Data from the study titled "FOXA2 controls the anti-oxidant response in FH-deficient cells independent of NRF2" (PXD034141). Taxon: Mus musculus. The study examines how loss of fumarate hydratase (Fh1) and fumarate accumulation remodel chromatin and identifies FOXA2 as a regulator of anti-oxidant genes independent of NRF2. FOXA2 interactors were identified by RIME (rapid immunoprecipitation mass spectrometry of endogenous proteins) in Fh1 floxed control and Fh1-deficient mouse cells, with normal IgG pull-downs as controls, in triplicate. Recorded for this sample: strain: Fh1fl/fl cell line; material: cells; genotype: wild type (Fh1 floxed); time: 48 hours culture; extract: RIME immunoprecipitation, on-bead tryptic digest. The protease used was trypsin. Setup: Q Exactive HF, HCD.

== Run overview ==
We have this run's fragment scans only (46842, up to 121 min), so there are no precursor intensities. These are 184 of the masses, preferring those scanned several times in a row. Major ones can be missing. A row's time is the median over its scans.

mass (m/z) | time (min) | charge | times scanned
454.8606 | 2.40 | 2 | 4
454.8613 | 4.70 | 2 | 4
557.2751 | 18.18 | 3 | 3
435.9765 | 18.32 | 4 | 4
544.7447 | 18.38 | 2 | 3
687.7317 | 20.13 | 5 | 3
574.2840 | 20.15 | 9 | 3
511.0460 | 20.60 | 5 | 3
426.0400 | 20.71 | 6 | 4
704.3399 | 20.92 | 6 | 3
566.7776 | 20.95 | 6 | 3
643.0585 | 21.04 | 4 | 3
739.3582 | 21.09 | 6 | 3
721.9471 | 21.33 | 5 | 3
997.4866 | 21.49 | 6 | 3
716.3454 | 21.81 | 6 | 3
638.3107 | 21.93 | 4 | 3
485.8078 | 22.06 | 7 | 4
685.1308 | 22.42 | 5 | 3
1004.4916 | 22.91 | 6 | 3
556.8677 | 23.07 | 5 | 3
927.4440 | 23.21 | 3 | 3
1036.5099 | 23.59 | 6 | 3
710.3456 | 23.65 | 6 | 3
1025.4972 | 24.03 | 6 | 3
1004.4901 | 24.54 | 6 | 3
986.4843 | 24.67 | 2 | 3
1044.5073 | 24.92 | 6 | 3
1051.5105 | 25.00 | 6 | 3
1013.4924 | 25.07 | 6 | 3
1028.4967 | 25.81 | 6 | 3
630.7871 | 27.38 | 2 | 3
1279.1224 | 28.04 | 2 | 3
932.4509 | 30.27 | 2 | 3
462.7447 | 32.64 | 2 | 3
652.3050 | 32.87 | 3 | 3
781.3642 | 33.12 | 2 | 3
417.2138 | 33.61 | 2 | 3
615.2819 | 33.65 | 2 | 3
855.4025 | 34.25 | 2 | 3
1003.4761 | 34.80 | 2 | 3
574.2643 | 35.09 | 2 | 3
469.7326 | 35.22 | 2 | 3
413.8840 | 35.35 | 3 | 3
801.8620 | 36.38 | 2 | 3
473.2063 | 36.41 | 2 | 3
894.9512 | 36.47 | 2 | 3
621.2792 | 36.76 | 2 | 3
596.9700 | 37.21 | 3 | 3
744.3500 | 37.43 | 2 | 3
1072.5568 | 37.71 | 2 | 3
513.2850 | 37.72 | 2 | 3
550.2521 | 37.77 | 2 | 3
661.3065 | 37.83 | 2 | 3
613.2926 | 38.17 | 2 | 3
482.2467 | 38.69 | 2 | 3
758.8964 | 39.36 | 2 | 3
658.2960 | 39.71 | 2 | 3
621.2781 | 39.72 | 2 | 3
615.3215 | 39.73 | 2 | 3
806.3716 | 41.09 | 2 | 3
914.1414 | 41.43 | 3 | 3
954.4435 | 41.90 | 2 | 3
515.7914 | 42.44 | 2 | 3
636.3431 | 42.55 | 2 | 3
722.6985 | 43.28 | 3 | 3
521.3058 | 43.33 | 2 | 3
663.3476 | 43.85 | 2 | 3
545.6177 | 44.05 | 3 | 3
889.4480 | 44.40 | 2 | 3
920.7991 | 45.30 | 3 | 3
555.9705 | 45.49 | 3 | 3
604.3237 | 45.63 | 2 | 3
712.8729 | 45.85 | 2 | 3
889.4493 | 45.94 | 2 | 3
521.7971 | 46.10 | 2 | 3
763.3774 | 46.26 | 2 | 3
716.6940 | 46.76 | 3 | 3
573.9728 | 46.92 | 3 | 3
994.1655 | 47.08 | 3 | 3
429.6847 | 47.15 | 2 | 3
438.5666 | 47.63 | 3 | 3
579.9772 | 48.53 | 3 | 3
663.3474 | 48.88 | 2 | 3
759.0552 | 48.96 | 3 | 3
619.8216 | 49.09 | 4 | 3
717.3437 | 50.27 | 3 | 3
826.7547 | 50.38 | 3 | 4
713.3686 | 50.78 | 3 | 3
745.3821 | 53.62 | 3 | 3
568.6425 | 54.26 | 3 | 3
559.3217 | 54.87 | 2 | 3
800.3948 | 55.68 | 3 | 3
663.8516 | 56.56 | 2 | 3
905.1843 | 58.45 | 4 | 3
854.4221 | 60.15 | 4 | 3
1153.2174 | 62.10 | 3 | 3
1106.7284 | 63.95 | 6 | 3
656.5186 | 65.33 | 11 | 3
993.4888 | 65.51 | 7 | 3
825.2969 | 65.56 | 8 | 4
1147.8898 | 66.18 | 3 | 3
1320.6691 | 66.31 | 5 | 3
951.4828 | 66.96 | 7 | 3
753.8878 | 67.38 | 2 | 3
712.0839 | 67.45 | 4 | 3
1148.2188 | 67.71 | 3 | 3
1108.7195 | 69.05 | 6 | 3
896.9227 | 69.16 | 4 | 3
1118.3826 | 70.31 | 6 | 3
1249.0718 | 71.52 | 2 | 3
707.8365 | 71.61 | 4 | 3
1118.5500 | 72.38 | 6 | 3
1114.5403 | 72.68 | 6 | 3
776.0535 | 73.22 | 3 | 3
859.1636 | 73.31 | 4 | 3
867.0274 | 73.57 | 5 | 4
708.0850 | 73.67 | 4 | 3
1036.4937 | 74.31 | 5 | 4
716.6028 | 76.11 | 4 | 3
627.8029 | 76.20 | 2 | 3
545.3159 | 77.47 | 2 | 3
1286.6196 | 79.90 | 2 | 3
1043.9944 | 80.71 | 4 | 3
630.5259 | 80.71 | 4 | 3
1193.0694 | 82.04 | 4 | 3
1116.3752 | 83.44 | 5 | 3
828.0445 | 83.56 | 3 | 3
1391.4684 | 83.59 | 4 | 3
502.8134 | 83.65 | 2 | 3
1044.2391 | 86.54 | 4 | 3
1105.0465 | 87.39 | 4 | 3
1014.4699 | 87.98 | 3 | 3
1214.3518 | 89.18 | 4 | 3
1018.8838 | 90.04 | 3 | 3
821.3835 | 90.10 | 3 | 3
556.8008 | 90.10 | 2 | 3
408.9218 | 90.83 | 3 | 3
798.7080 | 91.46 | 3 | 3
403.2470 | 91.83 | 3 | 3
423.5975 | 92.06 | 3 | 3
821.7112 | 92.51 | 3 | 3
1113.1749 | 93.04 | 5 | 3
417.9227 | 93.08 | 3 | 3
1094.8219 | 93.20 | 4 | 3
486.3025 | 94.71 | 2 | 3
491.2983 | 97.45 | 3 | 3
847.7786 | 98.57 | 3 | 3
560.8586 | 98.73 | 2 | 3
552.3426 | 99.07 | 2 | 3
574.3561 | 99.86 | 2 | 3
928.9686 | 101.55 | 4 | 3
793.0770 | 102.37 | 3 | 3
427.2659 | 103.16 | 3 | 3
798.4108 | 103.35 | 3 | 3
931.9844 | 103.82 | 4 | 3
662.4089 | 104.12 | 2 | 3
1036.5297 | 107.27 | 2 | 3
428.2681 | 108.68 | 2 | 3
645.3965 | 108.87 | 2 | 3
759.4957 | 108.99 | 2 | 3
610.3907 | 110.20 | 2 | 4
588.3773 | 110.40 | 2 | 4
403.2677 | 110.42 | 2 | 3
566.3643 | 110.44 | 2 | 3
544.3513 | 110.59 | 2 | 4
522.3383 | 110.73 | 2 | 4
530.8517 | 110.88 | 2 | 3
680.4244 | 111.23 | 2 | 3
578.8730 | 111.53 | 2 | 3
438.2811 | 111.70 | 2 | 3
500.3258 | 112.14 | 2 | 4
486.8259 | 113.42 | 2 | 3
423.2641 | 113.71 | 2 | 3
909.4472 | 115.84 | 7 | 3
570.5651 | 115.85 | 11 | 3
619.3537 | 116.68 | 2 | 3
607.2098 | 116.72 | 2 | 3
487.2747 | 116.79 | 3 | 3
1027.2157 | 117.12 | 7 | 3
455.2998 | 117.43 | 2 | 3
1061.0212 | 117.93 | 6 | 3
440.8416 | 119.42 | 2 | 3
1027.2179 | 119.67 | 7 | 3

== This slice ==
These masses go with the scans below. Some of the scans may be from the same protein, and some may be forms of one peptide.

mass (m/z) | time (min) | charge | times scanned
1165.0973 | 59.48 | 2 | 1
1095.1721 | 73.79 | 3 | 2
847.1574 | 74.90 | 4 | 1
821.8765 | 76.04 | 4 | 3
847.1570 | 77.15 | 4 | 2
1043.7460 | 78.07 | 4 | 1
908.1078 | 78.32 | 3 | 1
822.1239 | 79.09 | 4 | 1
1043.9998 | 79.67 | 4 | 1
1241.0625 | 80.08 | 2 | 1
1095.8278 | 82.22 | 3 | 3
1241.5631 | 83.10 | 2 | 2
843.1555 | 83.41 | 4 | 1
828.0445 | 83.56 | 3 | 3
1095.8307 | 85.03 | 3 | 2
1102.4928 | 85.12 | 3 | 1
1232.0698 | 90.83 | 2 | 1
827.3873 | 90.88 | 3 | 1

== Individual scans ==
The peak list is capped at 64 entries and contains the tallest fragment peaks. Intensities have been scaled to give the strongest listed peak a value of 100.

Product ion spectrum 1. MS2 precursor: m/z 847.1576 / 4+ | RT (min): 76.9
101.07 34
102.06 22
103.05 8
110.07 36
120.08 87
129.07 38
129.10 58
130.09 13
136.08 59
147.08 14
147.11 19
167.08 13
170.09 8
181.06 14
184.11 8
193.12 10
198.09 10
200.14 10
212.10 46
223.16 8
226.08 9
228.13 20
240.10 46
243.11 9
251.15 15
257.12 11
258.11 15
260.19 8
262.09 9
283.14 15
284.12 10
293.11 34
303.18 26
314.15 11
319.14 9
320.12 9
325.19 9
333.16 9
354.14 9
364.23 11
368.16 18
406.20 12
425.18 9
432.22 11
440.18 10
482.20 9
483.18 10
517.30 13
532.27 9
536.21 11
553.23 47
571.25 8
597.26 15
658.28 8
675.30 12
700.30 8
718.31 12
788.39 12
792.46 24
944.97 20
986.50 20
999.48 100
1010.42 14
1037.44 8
Best candidate: EQQNAFYEILNM[Oxidation]PN[Deamidated]LNEEQRN[Deamidated]GFIQSLK
Reliability: 30%
Not ruled out: EQQNAFYEILNM[Oxidation]PNLN[Deamidated]EEQRN[Deamidated]GFIQSLK, 30%; EQQNAFYEILNM[Oxidation]PNLNEEQ[Deamidated]RN[Deamidated]GFIQSLK, 15%; something else, 25%
Too few site-determining ions to place the modification firmly.
Source protein: Immunoglobulin G-binding protein A (spa, P38507, Staphylococcus aureus), a common contaminant, if the peptide is right
Marked peaks (top candidate):
Q immonium	101.07
a1	102.06
F immonium	120.08
y1-H2O	129.10
y1-NH3	130.09
Y immonium	136.08
y1	147.11
b2-H2O	240.10
b2	258.11
y2	260.19
internal QNA	314.15
internal N[Deamidated]GF	320.12
internal NAF	333.16
b3-H2O	368.16
internal YEI	406.20
internal FYE	440.18
b4-H2O	482.20
b4-NH3	483.18
b5-H2O	553.23
b5	571.25
b6-H2O	700.30
b6	718.31
y7	792.46
y16^2+	944.97
b8	1010.42

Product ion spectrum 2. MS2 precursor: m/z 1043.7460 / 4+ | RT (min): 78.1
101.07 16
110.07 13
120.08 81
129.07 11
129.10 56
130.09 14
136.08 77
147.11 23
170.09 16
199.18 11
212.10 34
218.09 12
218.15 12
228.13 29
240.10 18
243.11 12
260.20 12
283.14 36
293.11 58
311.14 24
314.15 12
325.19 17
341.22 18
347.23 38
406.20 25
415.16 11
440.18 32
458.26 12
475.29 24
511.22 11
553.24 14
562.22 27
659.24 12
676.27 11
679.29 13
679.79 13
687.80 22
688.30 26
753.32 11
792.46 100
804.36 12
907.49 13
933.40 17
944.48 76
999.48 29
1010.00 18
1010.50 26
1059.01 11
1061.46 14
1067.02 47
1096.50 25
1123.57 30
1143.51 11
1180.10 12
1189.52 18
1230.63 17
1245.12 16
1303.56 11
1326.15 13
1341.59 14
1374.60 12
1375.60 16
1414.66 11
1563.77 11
Best candidate: ADNNFNKEQQNAFYEILNMPNLNEEQRN[Deamidated]GFIQSLK
Reliability: 95%
Not ruled out: -
Source protein: Immunoglobulin G-binding protein A (spa, P38507, Staphylococcus aureus), a common contaminant
Marked peaks:
Q immonium	101.07
F immonium	120.08
y1-H2O	129.10
y1-NH3	130.09
Y immonium	136.08
y1	147.11
internal PN	212.10
internal LN	228.13
internal QN	243.11
y2	260.20
internal FY-CO	283.14
internal YE	293.11
internal FY	311.14
internal QNA	314.15
internal PNL	325.19
internal ILN	341.22
y3	347.23
internal YEI	406.20
b4	415.16
internal FYE	440.18
y4-NH3	458.26
y4	475.29
internal AFYE	511.22
b5	562.22
b6-NH3	659.24
b6	676.27
b12-NH3^2+	679.29
b12-NH3^2+ isotope	679.79
b12^2+	687.80
b12^2+ isotope	688.30
y7	792.46
b7	804.36
y8	907.49
b8	933.40
y16^2+	944.48
y17^2+	1010.00
y17^2+ isotope	1010.50
b9	1061.46
y18^2+	1067.02
y19^2+	1123.57
y20^2+	1180.10
b10	1189.52
b11	1303.56
y22^2+	1326.15
b12	1374.60
b12 isotope	1375.60
y13	1563.77

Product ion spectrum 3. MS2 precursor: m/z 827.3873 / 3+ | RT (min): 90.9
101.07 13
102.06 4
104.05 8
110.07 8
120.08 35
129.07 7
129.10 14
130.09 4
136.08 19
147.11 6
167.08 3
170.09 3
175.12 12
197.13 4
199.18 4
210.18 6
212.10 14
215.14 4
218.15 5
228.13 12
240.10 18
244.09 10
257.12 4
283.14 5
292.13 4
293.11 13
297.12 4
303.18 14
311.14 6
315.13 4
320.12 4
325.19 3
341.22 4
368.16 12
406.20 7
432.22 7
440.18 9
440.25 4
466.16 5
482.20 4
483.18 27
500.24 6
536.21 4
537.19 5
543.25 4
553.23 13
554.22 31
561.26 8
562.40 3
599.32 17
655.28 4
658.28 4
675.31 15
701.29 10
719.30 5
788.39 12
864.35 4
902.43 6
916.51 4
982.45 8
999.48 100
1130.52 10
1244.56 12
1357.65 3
Best candidate: EQQNAFYEILNMPNLNEEQR
Reliability: 99%
Not ruled out: -
Source protein: Immunoglobulin G-binding protein A (spa, P38507, Staphylococcus aureus), a common contaminant
Marked peaks:
Q immonium	101.07
a1	102.06
M immonium	104.05
F immonium	120.08
Y immonium	136.08
y1	175.12
internal PN	212.10
internal LN	228.13
b2-H2O	240.10
internal NE	244.09
internal QQ	257.12
internal FY-CO	283.14
internal YE	293.11
y2	303.18
internal FY	311.14
internal PNL	325.19
internal ILN	341.22
b3-H2O	368.16
internal YEI	406.20
y3	432.22
internal FYE	440.18
b4-H2O	482.20
b4-NH3	483.18
y8^2+	500.24
y4-H2O	543.25
b5-H2O	553.23
b5-NH3	554.22
y4	561.26
y5-NH3	658.28
y5	675.31
b6-NH3	701.29
y6	788.39
b7-NH3	864.35
y7	902.43
y8-NH3	982.45
y8	999.48
y9	1130.52
y10	1244.56
y11	1357.65

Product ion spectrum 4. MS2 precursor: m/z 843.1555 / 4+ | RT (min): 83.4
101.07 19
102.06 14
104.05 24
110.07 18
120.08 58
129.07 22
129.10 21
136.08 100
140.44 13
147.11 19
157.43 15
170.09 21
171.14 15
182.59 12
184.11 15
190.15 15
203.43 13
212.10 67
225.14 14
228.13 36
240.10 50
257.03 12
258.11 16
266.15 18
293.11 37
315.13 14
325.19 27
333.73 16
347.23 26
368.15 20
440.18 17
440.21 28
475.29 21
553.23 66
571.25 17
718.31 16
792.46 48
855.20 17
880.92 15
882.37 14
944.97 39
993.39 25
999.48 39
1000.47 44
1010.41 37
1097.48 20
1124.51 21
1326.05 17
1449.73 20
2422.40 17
Best candidate: EQQNAFYEILNMPN[Deamidated]LNEEQRN[Deamidated]GFIQSLK
Reliability: 40%
Not ruled out: EQQNAFYEILNMPNLN[Deamidated]EEQRN[Deamidated]GFIQSLK, 40%; something else, 20%
Too few site-determining ions to place the modification firmly.
Source protein: Immunoglobulin G-binding protein A (spa, P38507, Staphylococcus aureus), a common contaminant, if the peptide is right
Marked peaks (top candidate):
Q immonium	101.07
a1	102.06
M immonium	104.05
F immonium	120.08
y1-H2O	129.10
Y immonium	136.08
y1	147.11
internal LN	228.13
b2-H2O	240.10
b2	258.11
internal YE	293.11
y3	347.23
b3-H2O	368.15
internal FYE	440.18
internal PN[Deamidated]LN	440.21
y4	475.29
b5-H2O	553.23
b5	571.25
b6	718.31
y7	792.46
y16^2+	944.97
b8-NH3	993.39
b8	1010.41
y12	1449.73

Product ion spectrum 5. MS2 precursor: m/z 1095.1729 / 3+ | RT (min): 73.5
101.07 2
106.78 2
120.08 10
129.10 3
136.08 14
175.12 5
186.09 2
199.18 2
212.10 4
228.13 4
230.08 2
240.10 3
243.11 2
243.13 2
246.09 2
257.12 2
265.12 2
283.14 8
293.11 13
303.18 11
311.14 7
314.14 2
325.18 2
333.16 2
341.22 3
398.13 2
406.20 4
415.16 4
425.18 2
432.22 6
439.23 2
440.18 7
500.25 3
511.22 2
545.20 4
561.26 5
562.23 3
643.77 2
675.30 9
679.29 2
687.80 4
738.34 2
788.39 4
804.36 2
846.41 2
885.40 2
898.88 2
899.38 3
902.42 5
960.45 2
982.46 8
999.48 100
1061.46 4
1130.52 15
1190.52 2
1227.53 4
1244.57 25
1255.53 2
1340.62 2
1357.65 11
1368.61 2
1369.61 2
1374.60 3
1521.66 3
Relative to scan 3, this peptide measures about 803.36 Da heavier. The peaks in common include scan 3's y5, y6, y7, y8, y8^2+, y9, y10 and y11.
Best candidate: ADNNFNKEQQNAFYEILNMPNLNEEQR
Reliability: 99%
Not ruled out: -
Source protein: Immunoglobulin G-binding protein A (spa, P38507, Staphylococcus aureus), a common contaminant
Marked peaks:
Q immonium	101.07
F immonium	120.08
Y immonium	136.08
y1	175.12
internal NA	186.09
internal PN	212.10
internal LN	228.13
internal DN	230.08
internal QN	243.11
internal EI	243.13
internal NM	246.09
internal QQ	257.12
internal YE-CO	265.12
internal FY-CO	283.14
internal YE	293.11
y2	303.18
internal FY	311.14
internal QNA	314.14
internal PNL	325.18
internal NAF	333.16
internal ILN	341.22
b4-NH3	398.13
internal YEI	406.20
b4	415.16
y3	432.22
internal PNLN	439.23
internal FYE	440.18
y8^2+	500.25
internal AFYE	511.22
b5-NH3	545.20
y4	561.26
b5	562.23
b11-NH3^2+	643.77
y5	675.30
b12-NH3^2+	679.29
b12^2+	687.80
y6	788.39
b7	804.36
y7-NH3	885.40
b15-NH3^2+	898.88
b15-NH3^2+ isotope	899.38
y7	902.42
y8-NH3	982.46
y8	999.48
b9	1061.46
y9	1130.52
y10-NH3	1227.53
y10	1244.57
y11-NH3	1340.62
y11	1357.65
b12	1374.60
b13	1521.66

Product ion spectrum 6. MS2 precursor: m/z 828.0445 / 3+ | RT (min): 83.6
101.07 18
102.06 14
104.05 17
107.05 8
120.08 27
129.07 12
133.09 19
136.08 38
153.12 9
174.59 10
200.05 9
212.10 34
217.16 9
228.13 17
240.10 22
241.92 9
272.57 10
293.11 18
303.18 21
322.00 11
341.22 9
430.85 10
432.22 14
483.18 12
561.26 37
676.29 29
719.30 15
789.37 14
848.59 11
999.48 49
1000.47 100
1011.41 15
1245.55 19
Compared with scan 3, this peptide measures about 1.97 Da heavier. The peaks in common include scan 3's y2, y3 and y4.
Best candidate: EQQN[Deamidated]AFYEILNMPNLN[Deamidated]EEQR
Reliability: 65%
Not ruled out: EQQ[Deamidated]NAFYEILNMPNLN[Deamidated]EEQR, 25%; something else, 10%
Too few site-determining ions to place the modification firmly.
Source protein: Immunoglobulin G-binding protein A (spa, P38507, Staphylococcus aureus), a common contaminant
Marked peaks (top candidate):
Q immonium	101.07
a1	102.06
M immonium	104.05
F immonium	120.08
Y immonium	136.08
internal PN	212.10
internal LN	228.13
b2-H2O	240.10
internal YE	293.11
y2	303.18
internal ILN	341.22
y3	432.22
b4-H2O	483.18
y4	561.26
y5	676.29
b6	719.30
y6	789.37
y8	1000.47
b8	1011.41
y10	1245.55

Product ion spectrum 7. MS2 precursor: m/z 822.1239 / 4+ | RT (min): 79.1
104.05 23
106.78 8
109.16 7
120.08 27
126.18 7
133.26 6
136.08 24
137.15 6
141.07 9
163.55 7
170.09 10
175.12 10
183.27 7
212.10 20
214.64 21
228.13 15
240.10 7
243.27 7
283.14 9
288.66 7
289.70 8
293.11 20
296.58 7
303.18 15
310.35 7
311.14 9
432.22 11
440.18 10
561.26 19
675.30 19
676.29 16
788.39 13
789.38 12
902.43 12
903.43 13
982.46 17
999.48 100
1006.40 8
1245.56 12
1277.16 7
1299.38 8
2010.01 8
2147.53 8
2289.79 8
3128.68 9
Best candidate: ADNNFNKEQQN[Deamidated]AFYEILN[Deamidated]MPNLNEEQR
Reliability: 15%
Not ruled out: ADN[Deamidated]NFNKEQQNAFYEILN[Deamidated]MPNLNEEQR, 10%; ADNN[Deamidated]FNKEQQNAFYEILN[Deamidated]MPNLNEEQR, 10%; ADNNFN[Deamidated]KEQQNAFYEILN[Deamidated]MPNLNEEQR, 10%; something else, 55%
Too few site-determining ions to place the modification firmly.
Source protein: Immunoglobulin G-binding protein A (spa, P38507, Staphylococcus aureus), a common contaminant, if the peptide is right
Marked peaks (top candidate):
M immonium	104.05
F immonium	120.08
Y immonium	136.08
y1	175.12
internal PN	212.10
internal NL	228.13
internal FY-CO	283.14
internal YE	293.11
y2	303.18
internal FY	311.14
y3	432.22
internal FYE	440.18
y4	561.26
y5	675.30
y6	788.39
y7	902.43
y7 isotope	903.43
y8-NH3	982.46
y8	999.48
y10	1245.56

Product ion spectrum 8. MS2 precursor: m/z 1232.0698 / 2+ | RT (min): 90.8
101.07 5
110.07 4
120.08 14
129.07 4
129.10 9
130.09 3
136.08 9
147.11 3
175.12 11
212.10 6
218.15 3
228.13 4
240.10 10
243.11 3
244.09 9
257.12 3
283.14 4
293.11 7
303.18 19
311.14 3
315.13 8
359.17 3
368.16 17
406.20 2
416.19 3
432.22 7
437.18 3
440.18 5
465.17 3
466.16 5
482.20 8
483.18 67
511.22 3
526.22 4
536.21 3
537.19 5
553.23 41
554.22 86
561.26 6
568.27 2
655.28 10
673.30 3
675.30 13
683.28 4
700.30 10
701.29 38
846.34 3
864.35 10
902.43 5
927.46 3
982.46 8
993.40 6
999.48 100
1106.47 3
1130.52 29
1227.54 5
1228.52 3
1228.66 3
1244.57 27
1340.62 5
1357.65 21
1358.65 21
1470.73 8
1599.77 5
Against scan 3, the neutral mass is about 17.02 Da lighter. Shared peaks include scan 3's y3, y4, y5, y7, y8, y9, y10 and y11.
Best candidate: EQQN[Ammonia-loss]AFYEILNMPNLNEEQR
Reliability: 75%
Not ruled out: something else, 25%
Source protein: Immunoglobulin G-binding protein A (spa, P38507, Staphylococcus aureus), a common contaminant, if the peptide is right
Marked peaks:
Q immonium	101.07
F immonium	120.08
Y immonium	136.08
y1	175.12
internal PN	212.10
internal LN	228.13
b2-H2O	240.10
internal NE	244.09
internal QQ	257.12
internal FY-CO	283.14
internal YE	293.11
y2	303.18
internal FY	311.14
internal LNM	359.17
b3-H2O	368.16
internal YEI	406.20
y3	432.22
internal FYE	440.18
b4-H2O	465.17
b4-NH3	466.16
b4	483.18
internal AFYE	511.22
a5	526.22
b5-H2O	536.21
b5-NH3	537.19
b5	554.22
y4	561.26
internal PNLNE	568.27
a6	673.30
y5	675.30
b6-H2O	683.28
b6	701.29
b7-H2O	846.34
b7	864.35
y7	902.43
y8-NH3	982.46
b8	993.40
y8	999.48
b9	1106.47
y9	1130.52
y10-NH3	1227.54
y10	1244.57
y11-NH3	1340.62
y11	1357.65
y11 isotope	1358.65
y12	1470.73
y13	1599.77

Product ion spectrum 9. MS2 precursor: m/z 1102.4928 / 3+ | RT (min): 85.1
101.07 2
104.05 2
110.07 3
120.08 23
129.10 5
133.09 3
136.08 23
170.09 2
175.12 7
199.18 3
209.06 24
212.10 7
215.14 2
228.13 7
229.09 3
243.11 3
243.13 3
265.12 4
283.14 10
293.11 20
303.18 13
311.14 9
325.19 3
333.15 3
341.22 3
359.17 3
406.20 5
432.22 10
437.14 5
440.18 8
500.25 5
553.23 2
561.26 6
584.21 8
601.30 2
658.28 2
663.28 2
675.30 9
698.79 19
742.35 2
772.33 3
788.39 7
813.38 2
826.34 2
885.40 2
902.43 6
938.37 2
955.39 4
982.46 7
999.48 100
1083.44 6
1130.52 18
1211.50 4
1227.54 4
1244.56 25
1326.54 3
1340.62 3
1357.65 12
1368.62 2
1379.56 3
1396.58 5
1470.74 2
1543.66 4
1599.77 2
Compared with scan 5, the neutral mass is about 21.96 Da heavier. The peaks in common include scan 5's y5, y6, y7, y8, y8^2+, y9, y10 and y11. Shifted by that mass, divided by the ion's charge: that scan's b9 to 1083.44, b12 to 1396.58, b12^2+ to 698.79, b13 to 1543.66.
Best candidate: ADNNFNKEQQNAFYEILNMPNLNEEQR and a sodium ion in place of a proton (+21.982 Da), position not fixed by the fragments
Reliability: 90%
Not ruled out: -
Source protein: Immunoglobulin G-binding protein A (spa, P38507, Staphylococcus aureus), a common contaminant
Marked peaks:
Q immonium	101.07
M immonium	104.05
F immonium	120.08
Y immonium	136.08
y1	175.12
b2	209.06
internal PN	212.10
internal EI-CO	215.14
internal LN	228.13
internal NN	229.09
internal QN	243.11
internal EI	243.13
internal YE-CO	265.12
internal FY-CO	283.14
internal YE	293.11
y2	303.18
internal FY	311.14
internal PNL	325.19
internal NAF	333.15
internal ILN	341.22
internal LNM	359.17
internal YEI	406.20
y3	432.22
b4	437.14
internal FYE	440.18
y8^2+	500.25
y4	561.26
b5	584.21
y5-NH3	658.28
b11^2+	663.28
y5	675.30
b12^2+	698.79
b13^2+	772.33
y6	788.39
b7	826.34
y7-NH3	885.40
y7	902.43
b8-NH3	938.37
b8	955.39
y8-NH3	982.46
y8	999.48
b9	1083.44
y9	1130.52
b10	1211.50
y10-NH3	1227.54
y10	1244.56
y11-NH3	1340.62
y11	1357.65
b12-NH3	1379.56
b12	1396.58
y12	1470.74
b13	1543.66
y13	1599.77

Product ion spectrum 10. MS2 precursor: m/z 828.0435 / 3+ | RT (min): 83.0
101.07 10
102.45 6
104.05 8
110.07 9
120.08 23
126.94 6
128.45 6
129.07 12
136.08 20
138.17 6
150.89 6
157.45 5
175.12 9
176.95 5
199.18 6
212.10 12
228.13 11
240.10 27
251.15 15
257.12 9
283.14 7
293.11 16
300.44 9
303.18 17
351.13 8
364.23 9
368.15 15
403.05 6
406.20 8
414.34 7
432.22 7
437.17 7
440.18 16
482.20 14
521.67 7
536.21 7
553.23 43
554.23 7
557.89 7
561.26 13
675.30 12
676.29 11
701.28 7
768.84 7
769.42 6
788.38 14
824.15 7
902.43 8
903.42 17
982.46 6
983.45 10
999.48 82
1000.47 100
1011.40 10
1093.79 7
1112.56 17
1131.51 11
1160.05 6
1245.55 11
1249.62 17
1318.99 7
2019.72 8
Best candidate: EQQNAFYEILNMPN[Deamidated]LNEEQR isolated at M+1
Reliability: 35%
Not ruled out: EQQN[Deamidated]AFYEILNMPN[Deamidated]LNEEQR, 15%; something else, 50%
Source protein: Immunoglobulin G-binding protein A (spa, P38507, Staphylococcus aureus), a common contaminant, if the peptide is right
Marked peaks (top candidate):
Q immonium	101.07
M immonium	104.05
F immonium	120.08
Y immonium	136.08
y1	175.12
internal LN	228.13
b2-H2O	240.10
internal QQ	257.12
internal YE	293.11
y2	303.18
b3-H2O	368.15
internal YEI	406.20
y3	432.22
internal FYE	440.18
b4-H2O	482.20
b5-H2O	553.23
y4	561.26
y5	675.30
b6-NH3	701.28
y6	788.38
y7	903.42
y8-H2O	982.46
y8-NH3	983.45
y8	1000.47
y9	1131.51
y10	1245.55

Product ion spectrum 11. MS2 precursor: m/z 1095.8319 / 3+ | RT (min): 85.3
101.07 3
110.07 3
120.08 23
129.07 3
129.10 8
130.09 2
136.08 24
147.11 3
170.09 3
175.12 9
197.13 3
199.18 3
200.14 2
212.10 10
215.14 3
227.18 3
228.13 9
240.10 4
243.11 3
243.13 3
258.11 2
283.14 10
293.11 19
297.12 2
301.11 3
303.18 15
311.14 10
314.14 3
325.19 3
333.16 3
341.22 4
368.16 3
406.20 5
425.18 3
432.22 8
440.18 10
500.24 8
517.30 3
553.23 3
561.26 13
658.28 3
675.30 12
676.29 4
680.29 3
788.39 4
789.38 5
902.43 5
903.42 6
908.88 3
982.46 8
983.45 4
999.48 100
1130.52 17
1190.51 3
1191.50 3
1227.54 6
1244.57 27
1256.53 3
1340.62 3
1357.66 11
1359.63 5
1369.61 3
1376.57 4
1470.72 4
Best candidate: ADNNFN[Deamidated]KEQQN[Deamidated]AFYEILNMPNLNEEQR
Reliability: 25%
Not ruled out: ADNN[Deamidated]FNKEQQN[Deamidated]AFYEILNMPNLNEEQR, 20%; ADNNFNKEQQ[Deamidated]N[Deamidated]AFYEILNMPNLNEEQR, 10%; ADNNFNKEQ[Deamidated]QN[Deamidated]AFYEILNMPNLNEEQR, 10%; something else, 35%
Too few site-determining ions to place the modification firmly.
Source protein: Immunoglobulin G-binding protein A (spa, P38507, Staphylococcus aureus), a common contaminant, if the peptide is right
Marked peaks (top candidate):
Q immonium	101.07
F immonium	120.08
Y immonium	136.08
y1	175.12
internal IL-CO	199.18
internal LN-CO	200.14
internal PN	212.10
internal EI-CO	215.14
internal IL	227.18
internal LN	228.13
internal EQ-H2O	240.10
internal EI	243.13
internal EQ	258.11
internal FY-CO	283.14
internal YE	293.11
b3	301.11
y2	303.18
internal FY	311.14
internal PNL	325.19
internal ILN	341.22
internal YEI	406.20
y3	432.22
internal FYE	440.18
y8^2+	500.24
y4	561.26
y5-NH3	658.28
y5	675.30
y6	788.39
y7	902.43
y8-NH3	982.46
y8	999.48
y9	1130.52
b10	1190.51
b10 isotope	1191.50
y10-NH3	1227.54
y10	1244.57
y11-NH3	1340.62
y11	1357.66
b12	1376.57

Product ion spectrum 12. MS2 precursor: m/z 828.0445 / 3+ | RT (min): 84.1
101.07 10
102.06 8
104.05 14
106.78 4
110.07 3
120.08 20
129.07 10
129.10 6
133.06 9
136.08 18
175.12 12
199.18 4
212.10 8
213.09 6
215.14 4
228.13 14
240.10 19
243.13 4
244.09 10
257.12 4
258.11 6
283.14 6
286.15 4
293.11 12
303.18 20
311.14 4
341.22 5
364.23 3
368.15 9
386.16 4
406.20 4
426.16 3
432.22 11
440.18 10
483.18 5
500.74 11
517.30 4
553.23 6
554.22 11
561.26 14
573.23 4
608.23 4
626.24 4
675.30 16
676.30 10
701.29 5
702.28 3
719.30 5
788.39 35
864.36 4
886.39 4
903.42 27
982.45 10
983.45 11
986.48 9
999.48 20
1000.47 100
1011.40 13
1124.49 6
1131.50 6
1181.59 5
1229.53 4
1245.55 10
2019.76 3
Relative to scan 3, the neutral mass is about 1.97 Da heavier. Recurring here: scan 3's y1, y2, y3, y4, y5 and y6.
Best candidate: EQQN[Deamidated]AFYEILNMPN[Deamidated]LNEEQR
Reliability: 95%
Not ruled out: -
Source protein: Immunoglobulin G-binding protein A (spa, P38507, Staphylococcus aureus), a common contaminant
Marked peaks:
Q immonium	101.07
a1	102.06
M immonium	104.05
F immonium	120.08
Y immonium	136.08
y1	175.12
internal PN[Deamidated]	213.09
internal EI-CO	215.14
internal LN	228.13
b2-H2O	240.10
internal EI	243.13
internal QN[Deamidated]	244.09
internal QQ	257.12
b2	258.11
internal FY-CO	283.14
y2-NH3	286.15
internal YE	293.11
y2	303.18
internal FY	311.14
internal ILN	341.22
b3-H2O	368.15
b3	386.16
internal YEI	406.20
y3	432.22
internal FYE	440.18
b4-H2O	483.18
y8^2+	500.74
b5-H2O	554.22
y4	561.26
y5	675.30
b6-H2O	701.29
b6	719.30
y6	788.39
b7-H2O	864.36
y7-NH3	886.39
y7	903.42
y8-H2O	982.45
y8-NH3	983.45
y8	1000.47
b8	1011.40
b9	1124.49
y9	1131.50
y10	1245.55

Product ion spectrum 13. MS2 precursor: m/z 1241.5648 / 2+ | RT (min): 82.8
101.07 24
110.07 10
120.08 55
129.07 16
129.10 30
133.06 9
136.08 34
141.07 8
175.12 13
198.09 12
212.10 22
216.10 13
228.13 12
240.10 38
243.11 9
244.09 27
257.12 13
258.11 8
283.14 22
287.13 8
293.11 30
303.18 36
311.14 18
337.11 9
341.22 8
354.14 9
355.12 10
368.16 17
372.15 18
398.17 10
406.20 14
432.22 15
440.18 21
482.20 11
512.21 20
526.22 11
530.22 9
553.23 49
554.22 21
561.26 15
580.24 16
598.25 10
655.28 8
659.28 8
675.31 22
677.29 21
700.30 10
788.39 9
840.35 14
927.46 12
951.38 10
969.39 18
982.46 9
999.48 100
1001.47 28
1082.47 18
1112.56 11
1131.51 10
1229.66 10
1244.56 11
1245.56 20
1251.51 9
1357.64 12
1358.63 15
Best candidate: EQQNAFYEILN[Deamidated]MPNLNEEQR isolated at M+1
Reliability: 85%
Not ruled out: something else, 15%
Source protein: Immunoglobulin G-binding protein A (spa, P38507, Staphylococcus aureus), a common contaminant
Marked peaks:
Q immonium	101.07
F immonium	120.08
Y immonium	136.08
y1	175.12
internal PN	212.10
internal NE-CO	216.10
internal NL	228.13
b2-H2O	240.10
internal QN	243.11
internal NE	244.09
internal QQ	257.12
b2	258.11
internal FY-CO	283.14
internal YE	293.11
y2	303.18
internal FY	311.14
b3-H2O	368.16
internal YEI	406.20
y3	432.22
internal FYE	440.18
b4-H2O	482.20
b5-H2O	553.23
b5-NH3	554.22
y4	561.26
y5	675.31
b6-H2O	700.30
y6	788.39
y8-NH3	982.46
y8	999.48
y10	1245.56
y11	1358.63

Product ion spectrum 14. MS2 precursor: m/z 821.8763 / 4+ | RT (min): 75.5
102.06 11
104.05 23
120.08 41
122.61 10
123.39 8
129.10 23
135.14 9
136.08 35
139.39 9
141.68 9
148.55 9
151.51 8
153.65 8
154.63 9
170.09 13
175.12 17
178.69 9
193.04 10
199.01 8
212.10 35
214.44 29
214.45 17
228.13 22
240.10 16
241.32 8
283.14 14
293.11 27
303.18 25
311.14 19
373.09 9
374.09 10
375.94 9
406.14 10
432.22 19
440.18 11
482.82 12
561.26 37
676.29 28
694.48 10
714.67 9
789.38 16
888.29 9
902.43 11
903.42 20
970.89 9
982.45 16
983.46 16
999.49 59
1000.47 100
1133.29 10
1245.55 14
Relative to scan 5, this peptide measures about 0.98 Da heavier. Shared peaks include that scan's y1, y2, y3 and y4. Shifted by that mass: that scan's y5 to 676.29, y6 to 789.38, y7 to 903.42, y8 to 1000.47, y10 to 1245.55.
Best candidate: ADNNFNKEQQNAFYEILNMPNLN[Deamidated]EEQR
Reliability: 90%
Not ruled out: -
Source protein: Immunoglobulin G-binding protein A (spa, P38507, Staphylococcus aureus), a common contaminant
Marked peaks:
E immonium	102.06
M immonium	104.05
F immonium	120.08
Y immonium	136.08
y1	175.12
internal PN	212.10
internal LN	228.13
internal FY-CO	283.14
internal YE	293.11
y2	303.18
internal FY	311.14
y3	432.22
internal FYE	440.18
y4	561.26
y5	676.29
y6	789.38
y7	903.42
y8-H2O	982.45
y8-NH3	983.46
y8	1000.47
y10	1245.55

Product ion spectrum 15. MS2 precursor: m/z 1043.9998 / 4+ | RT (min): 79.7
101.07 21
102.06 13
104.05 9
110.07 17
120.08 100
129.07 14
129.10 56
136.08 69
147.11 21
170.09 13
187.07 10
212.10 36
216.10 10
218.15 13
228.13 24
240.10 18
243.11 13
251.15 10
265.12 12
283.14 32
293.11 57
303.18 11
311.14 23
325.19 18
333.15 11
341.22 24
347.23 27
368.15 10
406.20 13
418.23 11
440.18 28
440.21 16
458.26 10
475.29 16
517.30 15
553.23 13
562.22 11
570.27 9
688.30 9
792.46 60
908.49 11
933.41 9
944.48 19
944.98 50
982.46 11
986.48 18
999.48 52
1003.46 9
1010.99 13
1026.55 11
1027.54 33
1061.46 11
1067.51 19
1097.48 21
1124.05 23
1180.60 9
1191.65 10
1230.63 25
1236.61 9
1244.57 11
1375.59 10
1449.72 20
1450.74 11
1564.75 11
Compared with scan 2, this peptide measures about 1.02 Da heavier. Shared peaks include that scan's b5, b8, b9, y1, y3, y4 and y7. Moved by the same mass, divided by the ion's charge: scan 2's y16^2+ to 944.98, y18^2+ to 1067.51, y19^2+ to 1124.05, y20^2+ to 1180.60.
Best candidate: ADNNFNKEQQNAFYEILNMPNLN[Deamidated]EEQRN[Deamidated]GFIQSLK
Reliability: 75%
Not ruled out: ADNNFNKEQQNAFYEILNMPN[Deamidated]LNEEQRN[Deamidated]GFIQSLK, 10%; something else, 15%
Too few site-determining ions to place the modification firmly.
Source protein: Immunoglobulin G-binding protein A (spa, P38507, Staphylococcus aureus), a common contaminant, if the peptide is right
Marked peaks (top candidate):
Q immonium	101.07
E immonium	102.06
M immonium	104.05
F immonium	120.08
y1-H2O	129.10
Y immonium	136.08
y1	147.11
b2	187.07
internal PNL	325.19
internal NAF	333.15
internal ILN	341.22
y3	347.23
internal YEI	406.20
internal FYE	440.18
internal PNLN[Deamidated]	440.21
y4-NH3	458.26
y4	475.29
b5	562.22
y7	792.46
b8	933.41
y16^2+	944.98
b9	1061.46
y18^2+	1067.51
y19^2+	1124.05
y20^2+	1180.60
y10	1191.65
y21-NH3^2+	1236.61
y12	1449.72
y13	1564.75

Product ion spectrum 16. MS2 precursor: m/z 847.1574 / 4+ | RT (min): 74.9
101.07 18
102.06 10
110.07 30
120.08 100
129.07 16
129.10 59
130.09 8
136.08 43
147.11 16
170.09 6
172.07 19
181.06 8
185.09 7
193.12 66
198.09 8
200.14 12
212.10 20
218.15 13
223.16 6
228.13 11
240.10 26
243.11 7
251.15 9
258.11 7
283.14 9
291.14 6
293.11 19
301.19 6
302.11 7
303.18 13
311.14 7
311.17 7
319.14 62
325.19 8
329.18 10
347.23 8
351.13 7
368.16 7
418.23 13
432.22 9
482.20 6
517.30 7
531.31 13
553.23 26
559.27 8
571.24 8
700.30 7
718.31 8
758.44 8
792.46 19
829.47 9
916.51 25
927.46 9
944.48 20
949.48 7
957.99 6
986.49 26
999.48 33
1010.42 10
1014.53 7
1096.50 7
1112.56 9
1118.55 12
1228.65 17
Best candidate: EQQNAFYEILNM[Oxidation]PNLNEEQRN[Deamidated]GFIQSLK isolated at M+1
Reliability: 60%
Not ruled out: EQQNAFYEILN[Deamidated]M[Oxidation]PNLNEEQRN[Deamidated]GFIQSLK, 15%; EQQNAFYEILNM[Oxidation]PN[Deamidated]LNEEQRNGFIQSLK isolated at M+1, 5%; something else, 20%
Source protein: Immunoglobulin G-binding protein A (spa, P38507, Staphylococcus aureus), a common contaminant
Marked peaks (top candidate):
Q immonium	101.07
a1	102.06
F immonium	120.08
y1-H2O	129.10
y1-NH3	130.09
Y immonium	136.08
y1	147.11
b2-H2O	240.10
b2	258.11
internal IQS-H2O	311.17
internal PNL	325.19
internal IQS	329.18
y3	347.23
b3-H2O	368.16
b4-H2O	482.20
b5-H2O	553.23
b5	571.24
b6-H2O	700.30
b6	718.31
y7	792.46
y16^2+	944.48
b8	1010.42

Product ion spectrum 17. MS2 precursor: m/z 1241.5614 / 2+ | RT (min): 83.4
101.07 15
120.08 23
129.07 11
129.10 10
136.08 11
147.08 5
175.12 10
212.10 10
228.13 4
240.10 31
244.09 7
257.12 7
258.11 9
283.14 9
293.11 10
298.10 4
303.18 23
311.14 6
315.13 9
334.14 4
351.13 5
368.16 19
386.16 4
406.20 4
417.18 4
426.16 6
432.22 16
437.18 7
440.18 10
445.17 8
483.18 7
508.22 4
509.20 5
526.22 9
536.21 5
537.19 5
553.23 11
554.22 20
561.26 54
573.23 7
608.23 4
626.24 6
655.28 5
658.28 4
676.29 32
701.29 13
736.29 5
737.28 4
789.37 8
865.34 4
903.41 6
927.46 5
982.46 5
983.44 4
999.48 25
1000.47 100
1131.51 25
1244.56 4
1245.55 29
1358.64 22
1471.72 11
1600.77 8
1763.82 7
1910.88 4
Same neutral mass as scan 12, at another charge. A modification may sit on another residue here, which would move the fragments between the two sites. The peaks in common include that scan's y1, y2, y3, y4, y7, y8, y9 and y10.
Best candidate: EQQN[Deamidated]AFYEILNMPNLN[Deamidated]EEQR
Reliability: 95%
Not ruled out: -
Source protein: Immunoglobulin G-binding protein A (spa, P38507, Staphylococcus aureus), a common contaminant
Marked peaks:
Q immonium	101.07
F immonium	120.08
Y immonium	136.08
y1	175.12
internal PN	212.10
internal LN	228.13
b2-H2O	240.10
internal QN[Deamidated]	244.09
internal QQ	257.12
b2	258.11
internal FY-CO	283.14
internal YE	293.11
y2	303.18
internal FY	311.14
internal QN[Deamidated]A	315.13
internal N[Deamidated]AF	334.14
b3-H2O	368.16
b3	386.16
internal YEI	406.20
y3	432.22
internal FYE	440.18
b4-H2O	483.18
b5-H2O	554.22
y4	561.26
y5-H2O	658.28
y5	676.29
b6-H2O	701.29
y6	789.37
b7-NH3	865.34
y7	903.41
y8-H2O	982.46
y8-NH3	983.44
y8	1000.47
y9	1131.51
y10	1245.55
y11	1358.64
y12	1471.72
y13	1600.77
y14	1763.82
y15	1910.88

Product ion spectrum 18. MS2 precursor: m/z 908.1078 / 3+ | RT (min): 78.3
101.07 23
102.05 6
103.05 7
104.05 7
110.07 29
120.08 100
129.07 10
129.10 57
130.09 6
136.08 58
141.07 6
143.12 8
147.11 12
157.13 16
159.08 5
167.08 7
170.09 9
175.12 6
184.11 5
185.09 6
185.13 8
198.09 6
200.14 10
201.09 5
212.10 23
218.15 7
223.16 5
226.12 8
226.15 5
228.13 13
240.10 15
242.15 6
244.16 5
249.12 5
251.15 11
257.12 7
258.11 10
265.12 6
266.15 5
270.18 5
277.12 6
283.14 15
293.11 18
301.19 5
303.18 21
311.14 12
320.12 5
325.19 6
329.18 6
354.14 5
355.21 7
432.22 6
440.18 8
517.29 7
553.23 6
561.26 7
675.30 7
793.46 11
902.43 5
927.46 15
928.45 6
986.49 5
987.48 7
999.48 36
Compared with scan 3, the neutral mass is about 242.16 Da heavier. The peaks in common include that scan's y1, y2, y3, y4, y5, y7 and y8.
Best candidate: NKEQQNAFYEILNMPNLNEEQR
Reliability: 85%
Not ruled out: something else, 15%
Source protein: Immunoglobulin G-binding protein A (spa, P38507, Staphylococcus aureus), a common contaminant
Marked peaks:
Q immonium	101.07
E immonium	102.05
M immonium	104.05
F immonium	120.08
Y immonium	136.08
y1	175.12
b2-NH3	226.12
y2	303.18
internal PNL	325.19
y3	432.22
internal FYE	440.18
y4	561.26
y5	675.30
y7	902.43
y8	999.48

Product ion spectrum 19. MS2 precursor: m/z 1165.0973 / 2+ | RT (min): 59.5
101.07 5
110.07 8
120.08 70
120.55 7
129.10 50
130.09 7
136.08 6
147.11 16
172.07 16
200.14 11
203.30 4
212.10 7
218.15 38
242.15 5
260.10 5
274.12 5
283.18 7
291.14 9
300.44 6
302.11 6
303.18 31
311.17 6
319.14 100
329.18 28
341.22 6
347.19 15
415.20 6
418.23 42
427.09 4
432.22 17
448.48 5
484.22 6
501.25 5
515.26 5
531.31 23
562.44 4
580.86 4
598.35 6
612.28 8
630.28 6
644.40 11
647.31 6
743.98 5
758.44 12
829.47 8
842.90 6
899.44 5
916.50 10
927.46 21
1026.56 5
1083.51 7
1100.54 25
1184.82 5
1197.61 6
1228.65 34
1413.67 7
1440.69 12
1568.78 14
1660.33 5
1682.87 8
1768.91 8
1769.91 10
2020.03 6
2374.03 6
Best candidate: NGFIQ[Ammonia-loss]SLKDDPSQSANLLAEAK
Reliability: 50%
Not ruled out: something else, 50%
Source protein: Immunoglobulin G-binding protein A (spa, P38507, Staphylococcus aureus), a common contaminant, if the peptide is right
Marked peaks:
Q immonium	101.07
F immonium	120.08
y1-H2O	129.10
y1-NH3	130.09
y1	147.11
b2	172.07
y2-H2O	200.14
y2	218.15
a3	291.14
b3-NH3	302.11
b3	319.14
y3-H2O	329.18
internal NLL	341.22
y3	347.19
b4-NH3	415.20
y4	418.23
b4	432.22
y5	531.31
b6-H2O	612.28
b6	630.28
y6	644.40
y7	758.44
y8	829.47
y10-H2O	1026.56
b10-H2O	1083.51
y12	1228.65
b13	1413.67
y14-H2O	1440.69
y15-H2O	1568.78
y16-NH3	1682.87
y17-H2O	1768.91
y17-H2O isotope	1769.91

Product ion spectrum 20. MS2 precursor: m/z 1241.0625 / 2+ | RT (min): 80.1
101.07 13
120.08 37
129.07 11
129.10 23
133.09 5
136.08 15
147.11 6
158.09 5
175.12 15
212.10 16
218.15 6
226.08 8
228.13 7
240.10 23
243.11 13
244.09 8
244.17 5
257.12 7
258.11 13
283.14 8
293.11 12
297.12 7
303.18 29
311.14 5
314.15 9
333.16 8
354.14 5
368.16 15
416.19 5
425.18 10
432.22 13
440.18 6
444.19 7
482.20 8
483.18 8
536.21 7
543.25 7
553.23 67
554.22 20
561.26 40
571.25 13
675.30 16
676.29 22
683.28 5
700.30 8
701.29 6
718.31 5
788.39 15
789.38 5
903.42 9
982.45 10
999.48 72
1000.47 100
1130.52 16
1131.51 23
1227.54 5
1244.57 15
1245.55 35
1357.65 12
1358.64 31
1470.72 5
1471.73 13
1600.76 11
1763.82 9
Against scan 17, this peptide measures about 1.00 Da lighter. Shared peaks include scan 17's y7, y8, y9, y10, y11, y12, y13 and y14. Shifted by that mass: scan 17's y5 to 675.30, y6 to 788.39.
Best candidate: EQQNAFYEILNMPN[Deamidated]LNEEQR
Reliability: 60%
Not ruled out: EQQNAFYEILNMPNLN[Deamidated]EEQR, 30%; EQQNAFYEILN[Deamidated]MPNLNEEQR, 10%
Too few site-determining ions to place the modification firmly.
Source protein: Immunoglobulin G-binding protein A (spa, P38507, Staphylococcus aureus), a common contaminant
Marked peaks (top candidate):
Q immonium	101.07
F immonium	120.08
Y immonium	136.08
y1-NH3	158.09
y1	175.12
internal NE-H2O	226.08
internal LN	228.13
b2-H2O	240.10
internal QN	243.11
internal NE	244.09
internal QQ	257.12
b2	258.11
internal FY-CO	283.14
internal YE	293.11
y2	303.18
internal FY	311.14
internal QNA	314.15
internal NAF	333.16
b3-H2O	368.16
y3	432.22
internal FYE	440.18
b4-H2O	482.20
b4-NH3	483.18
y4-H2O	543.25
b5-H2O	553.23
b5-NH3	554.22
y4	561.26
b5	571.25
y5	675.30
b6-H2O	700.30
b6-NH3	701.29
b6	718.31
y6	788.39
y7	903.42
y8-H2O	982.45
y8	1000.47
y9	1131.51
y10-H2O	1227.54
y10	1245.55
y11	1358.64
y12	1471.73
y13	1600.76
y14	1763.82

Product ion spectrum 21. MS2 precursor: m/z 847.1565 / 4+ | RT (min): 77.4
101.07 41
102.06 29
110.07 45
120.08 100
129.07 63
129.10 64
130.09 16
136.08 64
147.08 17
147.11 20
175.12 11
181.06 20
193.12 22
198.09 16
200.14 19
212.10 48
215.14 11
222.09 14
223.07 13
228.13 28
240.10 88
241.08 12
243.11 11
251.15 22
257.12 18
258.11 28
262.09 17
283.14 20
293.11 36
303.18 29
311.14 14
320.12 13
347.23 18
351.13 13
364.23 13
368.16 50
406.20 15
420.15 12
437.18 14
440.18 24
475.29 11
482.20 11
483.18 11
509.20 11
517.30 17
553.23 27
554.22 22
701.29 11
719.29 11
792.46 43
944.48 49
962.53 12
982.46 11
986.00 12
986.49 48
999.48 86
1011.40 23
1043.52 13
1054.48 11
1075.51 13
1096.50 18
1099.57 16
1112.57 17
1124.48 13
Best candidate: EQQN[Deamidated]AFYEILNM[Oxidation]PNLNEEQRN[Deamidated]GFIQSLK
Reliability: 40%
Not ruled out: EQQNAFYEILN[Deamidated]M[Oxidation]PNLNEEQRN[Deamidated]GFIQSLK, 5%; EQQN[Deamidated]AFYEILNM[Oxidation]PN[Deamidated]LNEEQRNGFIQSLK, 5%; EQQN[Deamidated]AFYEILNM[Oxidation]PNLN[Deamidated]EEQRNGFIQSLK, 5%; something else, 45%
Too few site-determining ions to place the modification firmly.
Source protein: Immunoglobulin G-binding protein A (spa, P38507, Staphylococcus aureus), a common contaminant, if the peptide is right
Marked peaks (top candidate):
Q immonium	101.07
a1	102.06
F immonium	120.08
y1-H2O	129.10
y1-NH3	130.09
Y immonium	136.08
y1	147.11
b2-H2O	240.10
b2-NH3	241.08
b2	258.11
internal N[Deamidated]GF	320.12
y3	347.23
b3-H2O	368.16
internal YEI	406.20
internal FYE	440.18
y4	475.29
b4-H2O	483.18
b5-H2O	554.22
b6-H2O	701.29
b6	719.29
y7	792.46
y16^2+	944.48
b8	1011.40
b9	1124.48

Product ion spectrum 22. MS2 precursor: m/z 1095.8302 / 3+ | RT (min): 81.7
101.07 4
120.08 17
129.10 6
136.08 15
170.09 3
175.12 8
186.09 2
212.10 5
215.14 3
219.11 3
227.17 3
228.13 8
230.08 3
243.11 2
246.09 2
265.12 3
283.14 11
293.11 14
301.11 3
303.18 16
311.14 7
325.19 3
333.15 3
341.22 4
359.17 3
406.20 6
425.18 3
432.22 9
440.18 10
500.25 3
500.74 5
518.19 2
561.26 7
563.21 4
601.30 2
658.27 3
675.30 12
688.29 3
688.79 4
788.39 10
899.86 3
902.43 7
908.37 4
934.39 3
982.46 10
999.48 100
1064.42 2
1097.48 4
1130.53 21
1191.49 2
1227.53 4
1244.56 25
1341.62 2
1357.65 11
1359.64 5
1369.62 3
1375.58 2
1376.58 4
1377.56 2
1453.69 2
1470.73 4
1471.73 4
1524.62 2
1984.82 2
Best candidate: ADNN[Deamidated]FNKEQQ[Deamidated]NAFYEILNMPNLNEEQR
Reliability: 40%
Not ruled out: ADNN[Deamidated]FNKEQ[Deamidated]QNAFYEILNMPNLNEEQR, 35%; something else, 25%
Too few site-determining ions to place the modification firmly.
Source protein: Immunoglobulin G-binding protein A (spa, P38507, Staphylococcus aureus), a common contaminant, if the peptide is right
Marked peaks (top candidate):
Q immonium	101.07
F immonium	120.08
Y immonium	136.08
y1	175.12
internal NA	186.09
internal PN	212.10
internal AF	219.11
internal IL	227.17
internal LN	228.13
internal DN	230.08
internal NM	246.09
internal YE-CO	265.12
internal FY-CO	283.14
internal YE	293.11
b3	301.11
y2	303.18
internal FY	311.14
internal PNL	325.19
internal NAF	333.15
internal ILN	341.22
internal LNM	359.17
internal YEI	406.20
y3	432.22
internal FYE	440.18
y8^2+	500.25
y4	561.26
b5	563.21
y5-NH3	658.27
y5	675.30
b12^2+	688.79
y6	788.39
b15-NH3^2+	899.86
y7	902.43
b15^2+	908.37
b8	934.39
y8-NH3	982.46
y8	999.48
y9	1130.53
b10	1191.49
y10-NH3	1227.53
y10	1244.56
y11	1357.65
b12	1376.58
y12	1470.73
y12 isotope	1471.73

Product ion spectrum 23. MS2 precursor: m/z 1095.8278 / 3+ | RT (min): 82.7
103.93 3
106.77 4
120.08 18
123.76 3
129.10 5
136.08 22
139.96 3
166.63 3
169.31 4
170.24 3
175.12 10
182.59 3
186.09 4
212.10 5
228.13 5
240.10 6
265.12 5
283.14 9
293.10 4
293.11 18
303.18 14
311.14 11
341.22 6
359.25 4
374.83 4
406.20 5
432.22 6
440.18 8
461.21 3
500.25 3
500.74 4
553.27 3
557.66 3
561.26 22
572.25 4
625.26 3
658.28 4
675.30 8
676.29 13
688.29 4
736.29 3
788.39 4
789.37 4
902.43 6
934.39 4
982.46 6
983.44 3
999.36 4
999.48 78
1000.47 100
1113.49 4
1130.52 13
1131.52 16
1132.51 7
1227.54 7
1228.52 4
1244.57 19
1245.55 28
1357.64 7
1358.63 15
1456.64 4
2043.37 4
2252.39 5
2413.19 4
Best candidate: ADNNFN[Deamidated]KEQQNAFYEILN[Deamidated]MPNLNEEQR
Reliability: 25%
Not ruled out: ADNN[Deamidated]FNKEQQNAFYEILN[Deamidated]MPNLNEEQR, 25%; ADN[Deamidated]NFNKEQQNAFYEILN[Deamidated]MPNLNEEQR, 20%; something else, 30%
Too few site-determining ions to place the modification firmly.
Source protein: Immunoglobulin G-binding protein A (spa, P38507, Staphylococcus aureus), a common contaminant, if the peptide is right
Marked peaks (top candidate):
F immonium	120.08
Y immonium	136.08
y1	175.12
internal NA	186.09
internal PN	212.10
internal NL	228.13
internal YE-CO	265.12
internal FY-CO	283.14
internal YE	293.11
y2	303.18
internal FY	311.14
internal YEI	406.20
y3	432.22
internal FYE	440.18
internal QNAF	461.21
y8^2+	500.25
internal FYEI	553.27
y4	561.26
y5-NH3	658.28
y5	675.30
b12^2+	688.29
y6	788.39
y7	902.43
b8	934.39
y8-NH3	982.46
y8	999.48
y9-NH3	1113.49
y9	1130.52
y9 isotope	1131.52
y10-H2O	1227.54
y10-NH3	1228.52
y10	1245.55
y11	1358.63

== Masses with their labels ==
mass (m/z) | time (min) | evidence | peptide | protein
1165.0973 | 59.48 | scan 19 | NGFIQ[Ammonia-loss]SLKDDPSQSANLLAEAK (uncertain) | spa of Staphylococcus aureus, a contaminant, if the peptide is right
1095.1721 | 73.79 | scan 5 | ADNNFNKEQQNAFYEILNMPNLNEEQR | spa of Staphylococcus aureus, a contaminant
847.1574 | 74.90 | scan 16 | EQQNAFYEILNM[Oxidation]PNLNEEQRN[Deamidated]GFIQSLK isolated at M+1 (modification uncertain) | spa of Staphylococcus aureus, a contaminant
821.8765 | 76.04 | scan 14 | ADNNFNKEQQNAFYEILNMPNLN[Deamidated]EEQR | spa of Staphylococcus aureus, a contaminant
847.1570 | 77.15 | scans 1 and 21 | EQQN[Deamidated]AFYEILNM[Oxidation]PNLNEEQRN[Deamidated]GFIQSLK (only a guess) | spa of Staphylococcus aureus, a contaminant, if the peptide is right
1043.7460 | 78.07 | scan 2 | ADNNFNKEQQNAFYEILNMPNLNEEQRN[Deamidated]GFIQSLK | spa of Staphylococcus aureus, a contaminant
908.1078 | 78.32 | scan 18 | NKEQQNAFYEILNMPNLNEEQR | spa of Staphylococcus aureus, a contaminant
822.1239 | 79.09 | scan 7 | ADNNFNKEQQN[Deamidated]AFYEILN[Deamidated]MPNLNEEQR (only a guess) | spa of Staphylococcus aureus, a contaminant, if the peptide is right
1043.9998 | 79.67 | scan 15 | ADNNFNKEQQNAFYEILNMPNLN[Deamidated]EEQRN[Deamidated]GFIQSLK (uncertain) | spa of Staphylococcus aureus, a contaminant, if the peptide is right
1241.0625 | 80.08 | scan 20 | EQQNAFYEILNMPN[Deamidated]LNEEQR (site uncertain) | spa of Staphylococcus aureus, a contaminant
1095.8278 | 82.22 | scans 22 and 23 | ADNN[Deamidated]FNKEQQ[Deamidated]NAFYEILNMPNLNEEQR (only a guess) | spa of Staphylococcus aureus, a contaminant, if the peptide is right
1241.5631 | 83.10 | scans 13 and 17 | EQQN[Deamidated]AFYEILNMPNLN[Deamidated]EEQR | spa of Staphylococcus aureus, a contaminant
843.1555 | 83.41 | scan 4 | EQQNAFYEILNMPN[Deamidated]LNEEQRN[Deamidated]GFIQSLK (only a guess) | spa of Staphylococcus aureus, a contaminant, if the peptide is right
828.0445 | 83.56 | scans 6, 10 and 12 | EQQN[Deamidated]AFYEILNMPN[Deamidated]LNEEQR | spa of Staphylococcus aureus, a contaminant
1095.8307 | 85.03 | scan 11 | ADNNFN[Deamidated]KEQQN[Deamidated]AFYEILNMPNLNEEQR (only a guess) | spa of Staphylococcus aureus, a contaminant, if the peptide is right
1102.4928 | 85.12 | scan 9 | ADNNFNKEQQNAFYEILNMPNLNEEQR plus a sodium ion in place of a proton (+21.982 Da), site not determined | spa of Staphylococcus aureus, a contaminant
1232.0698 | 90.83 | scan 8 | EQQN[Ammonia-loss]AFYEILNMPNLNEEQR (uncertain) | spa of Staphylococcus aureus, a contaminant, if the peptide is right
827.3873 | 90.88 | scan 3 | EQQNAFYEILNMPNLNEEQR | spa of Staphylococcus aureus, a contaminant

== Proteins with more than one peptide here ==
- Scans 2, 3, 5, 6, 9, 12, 13, 14, 16, 17, 18 and 20: 5 peptides of Immunoglobulin G-binding protein A (spa, P38507, Staphylococcus aureus), a common contaminant. These scans cover residues 154-188 of its 508 residues. Scans 1, 4, 7, 8, 10, 11, 15, 19, 21, 22 and 23 may belong here too.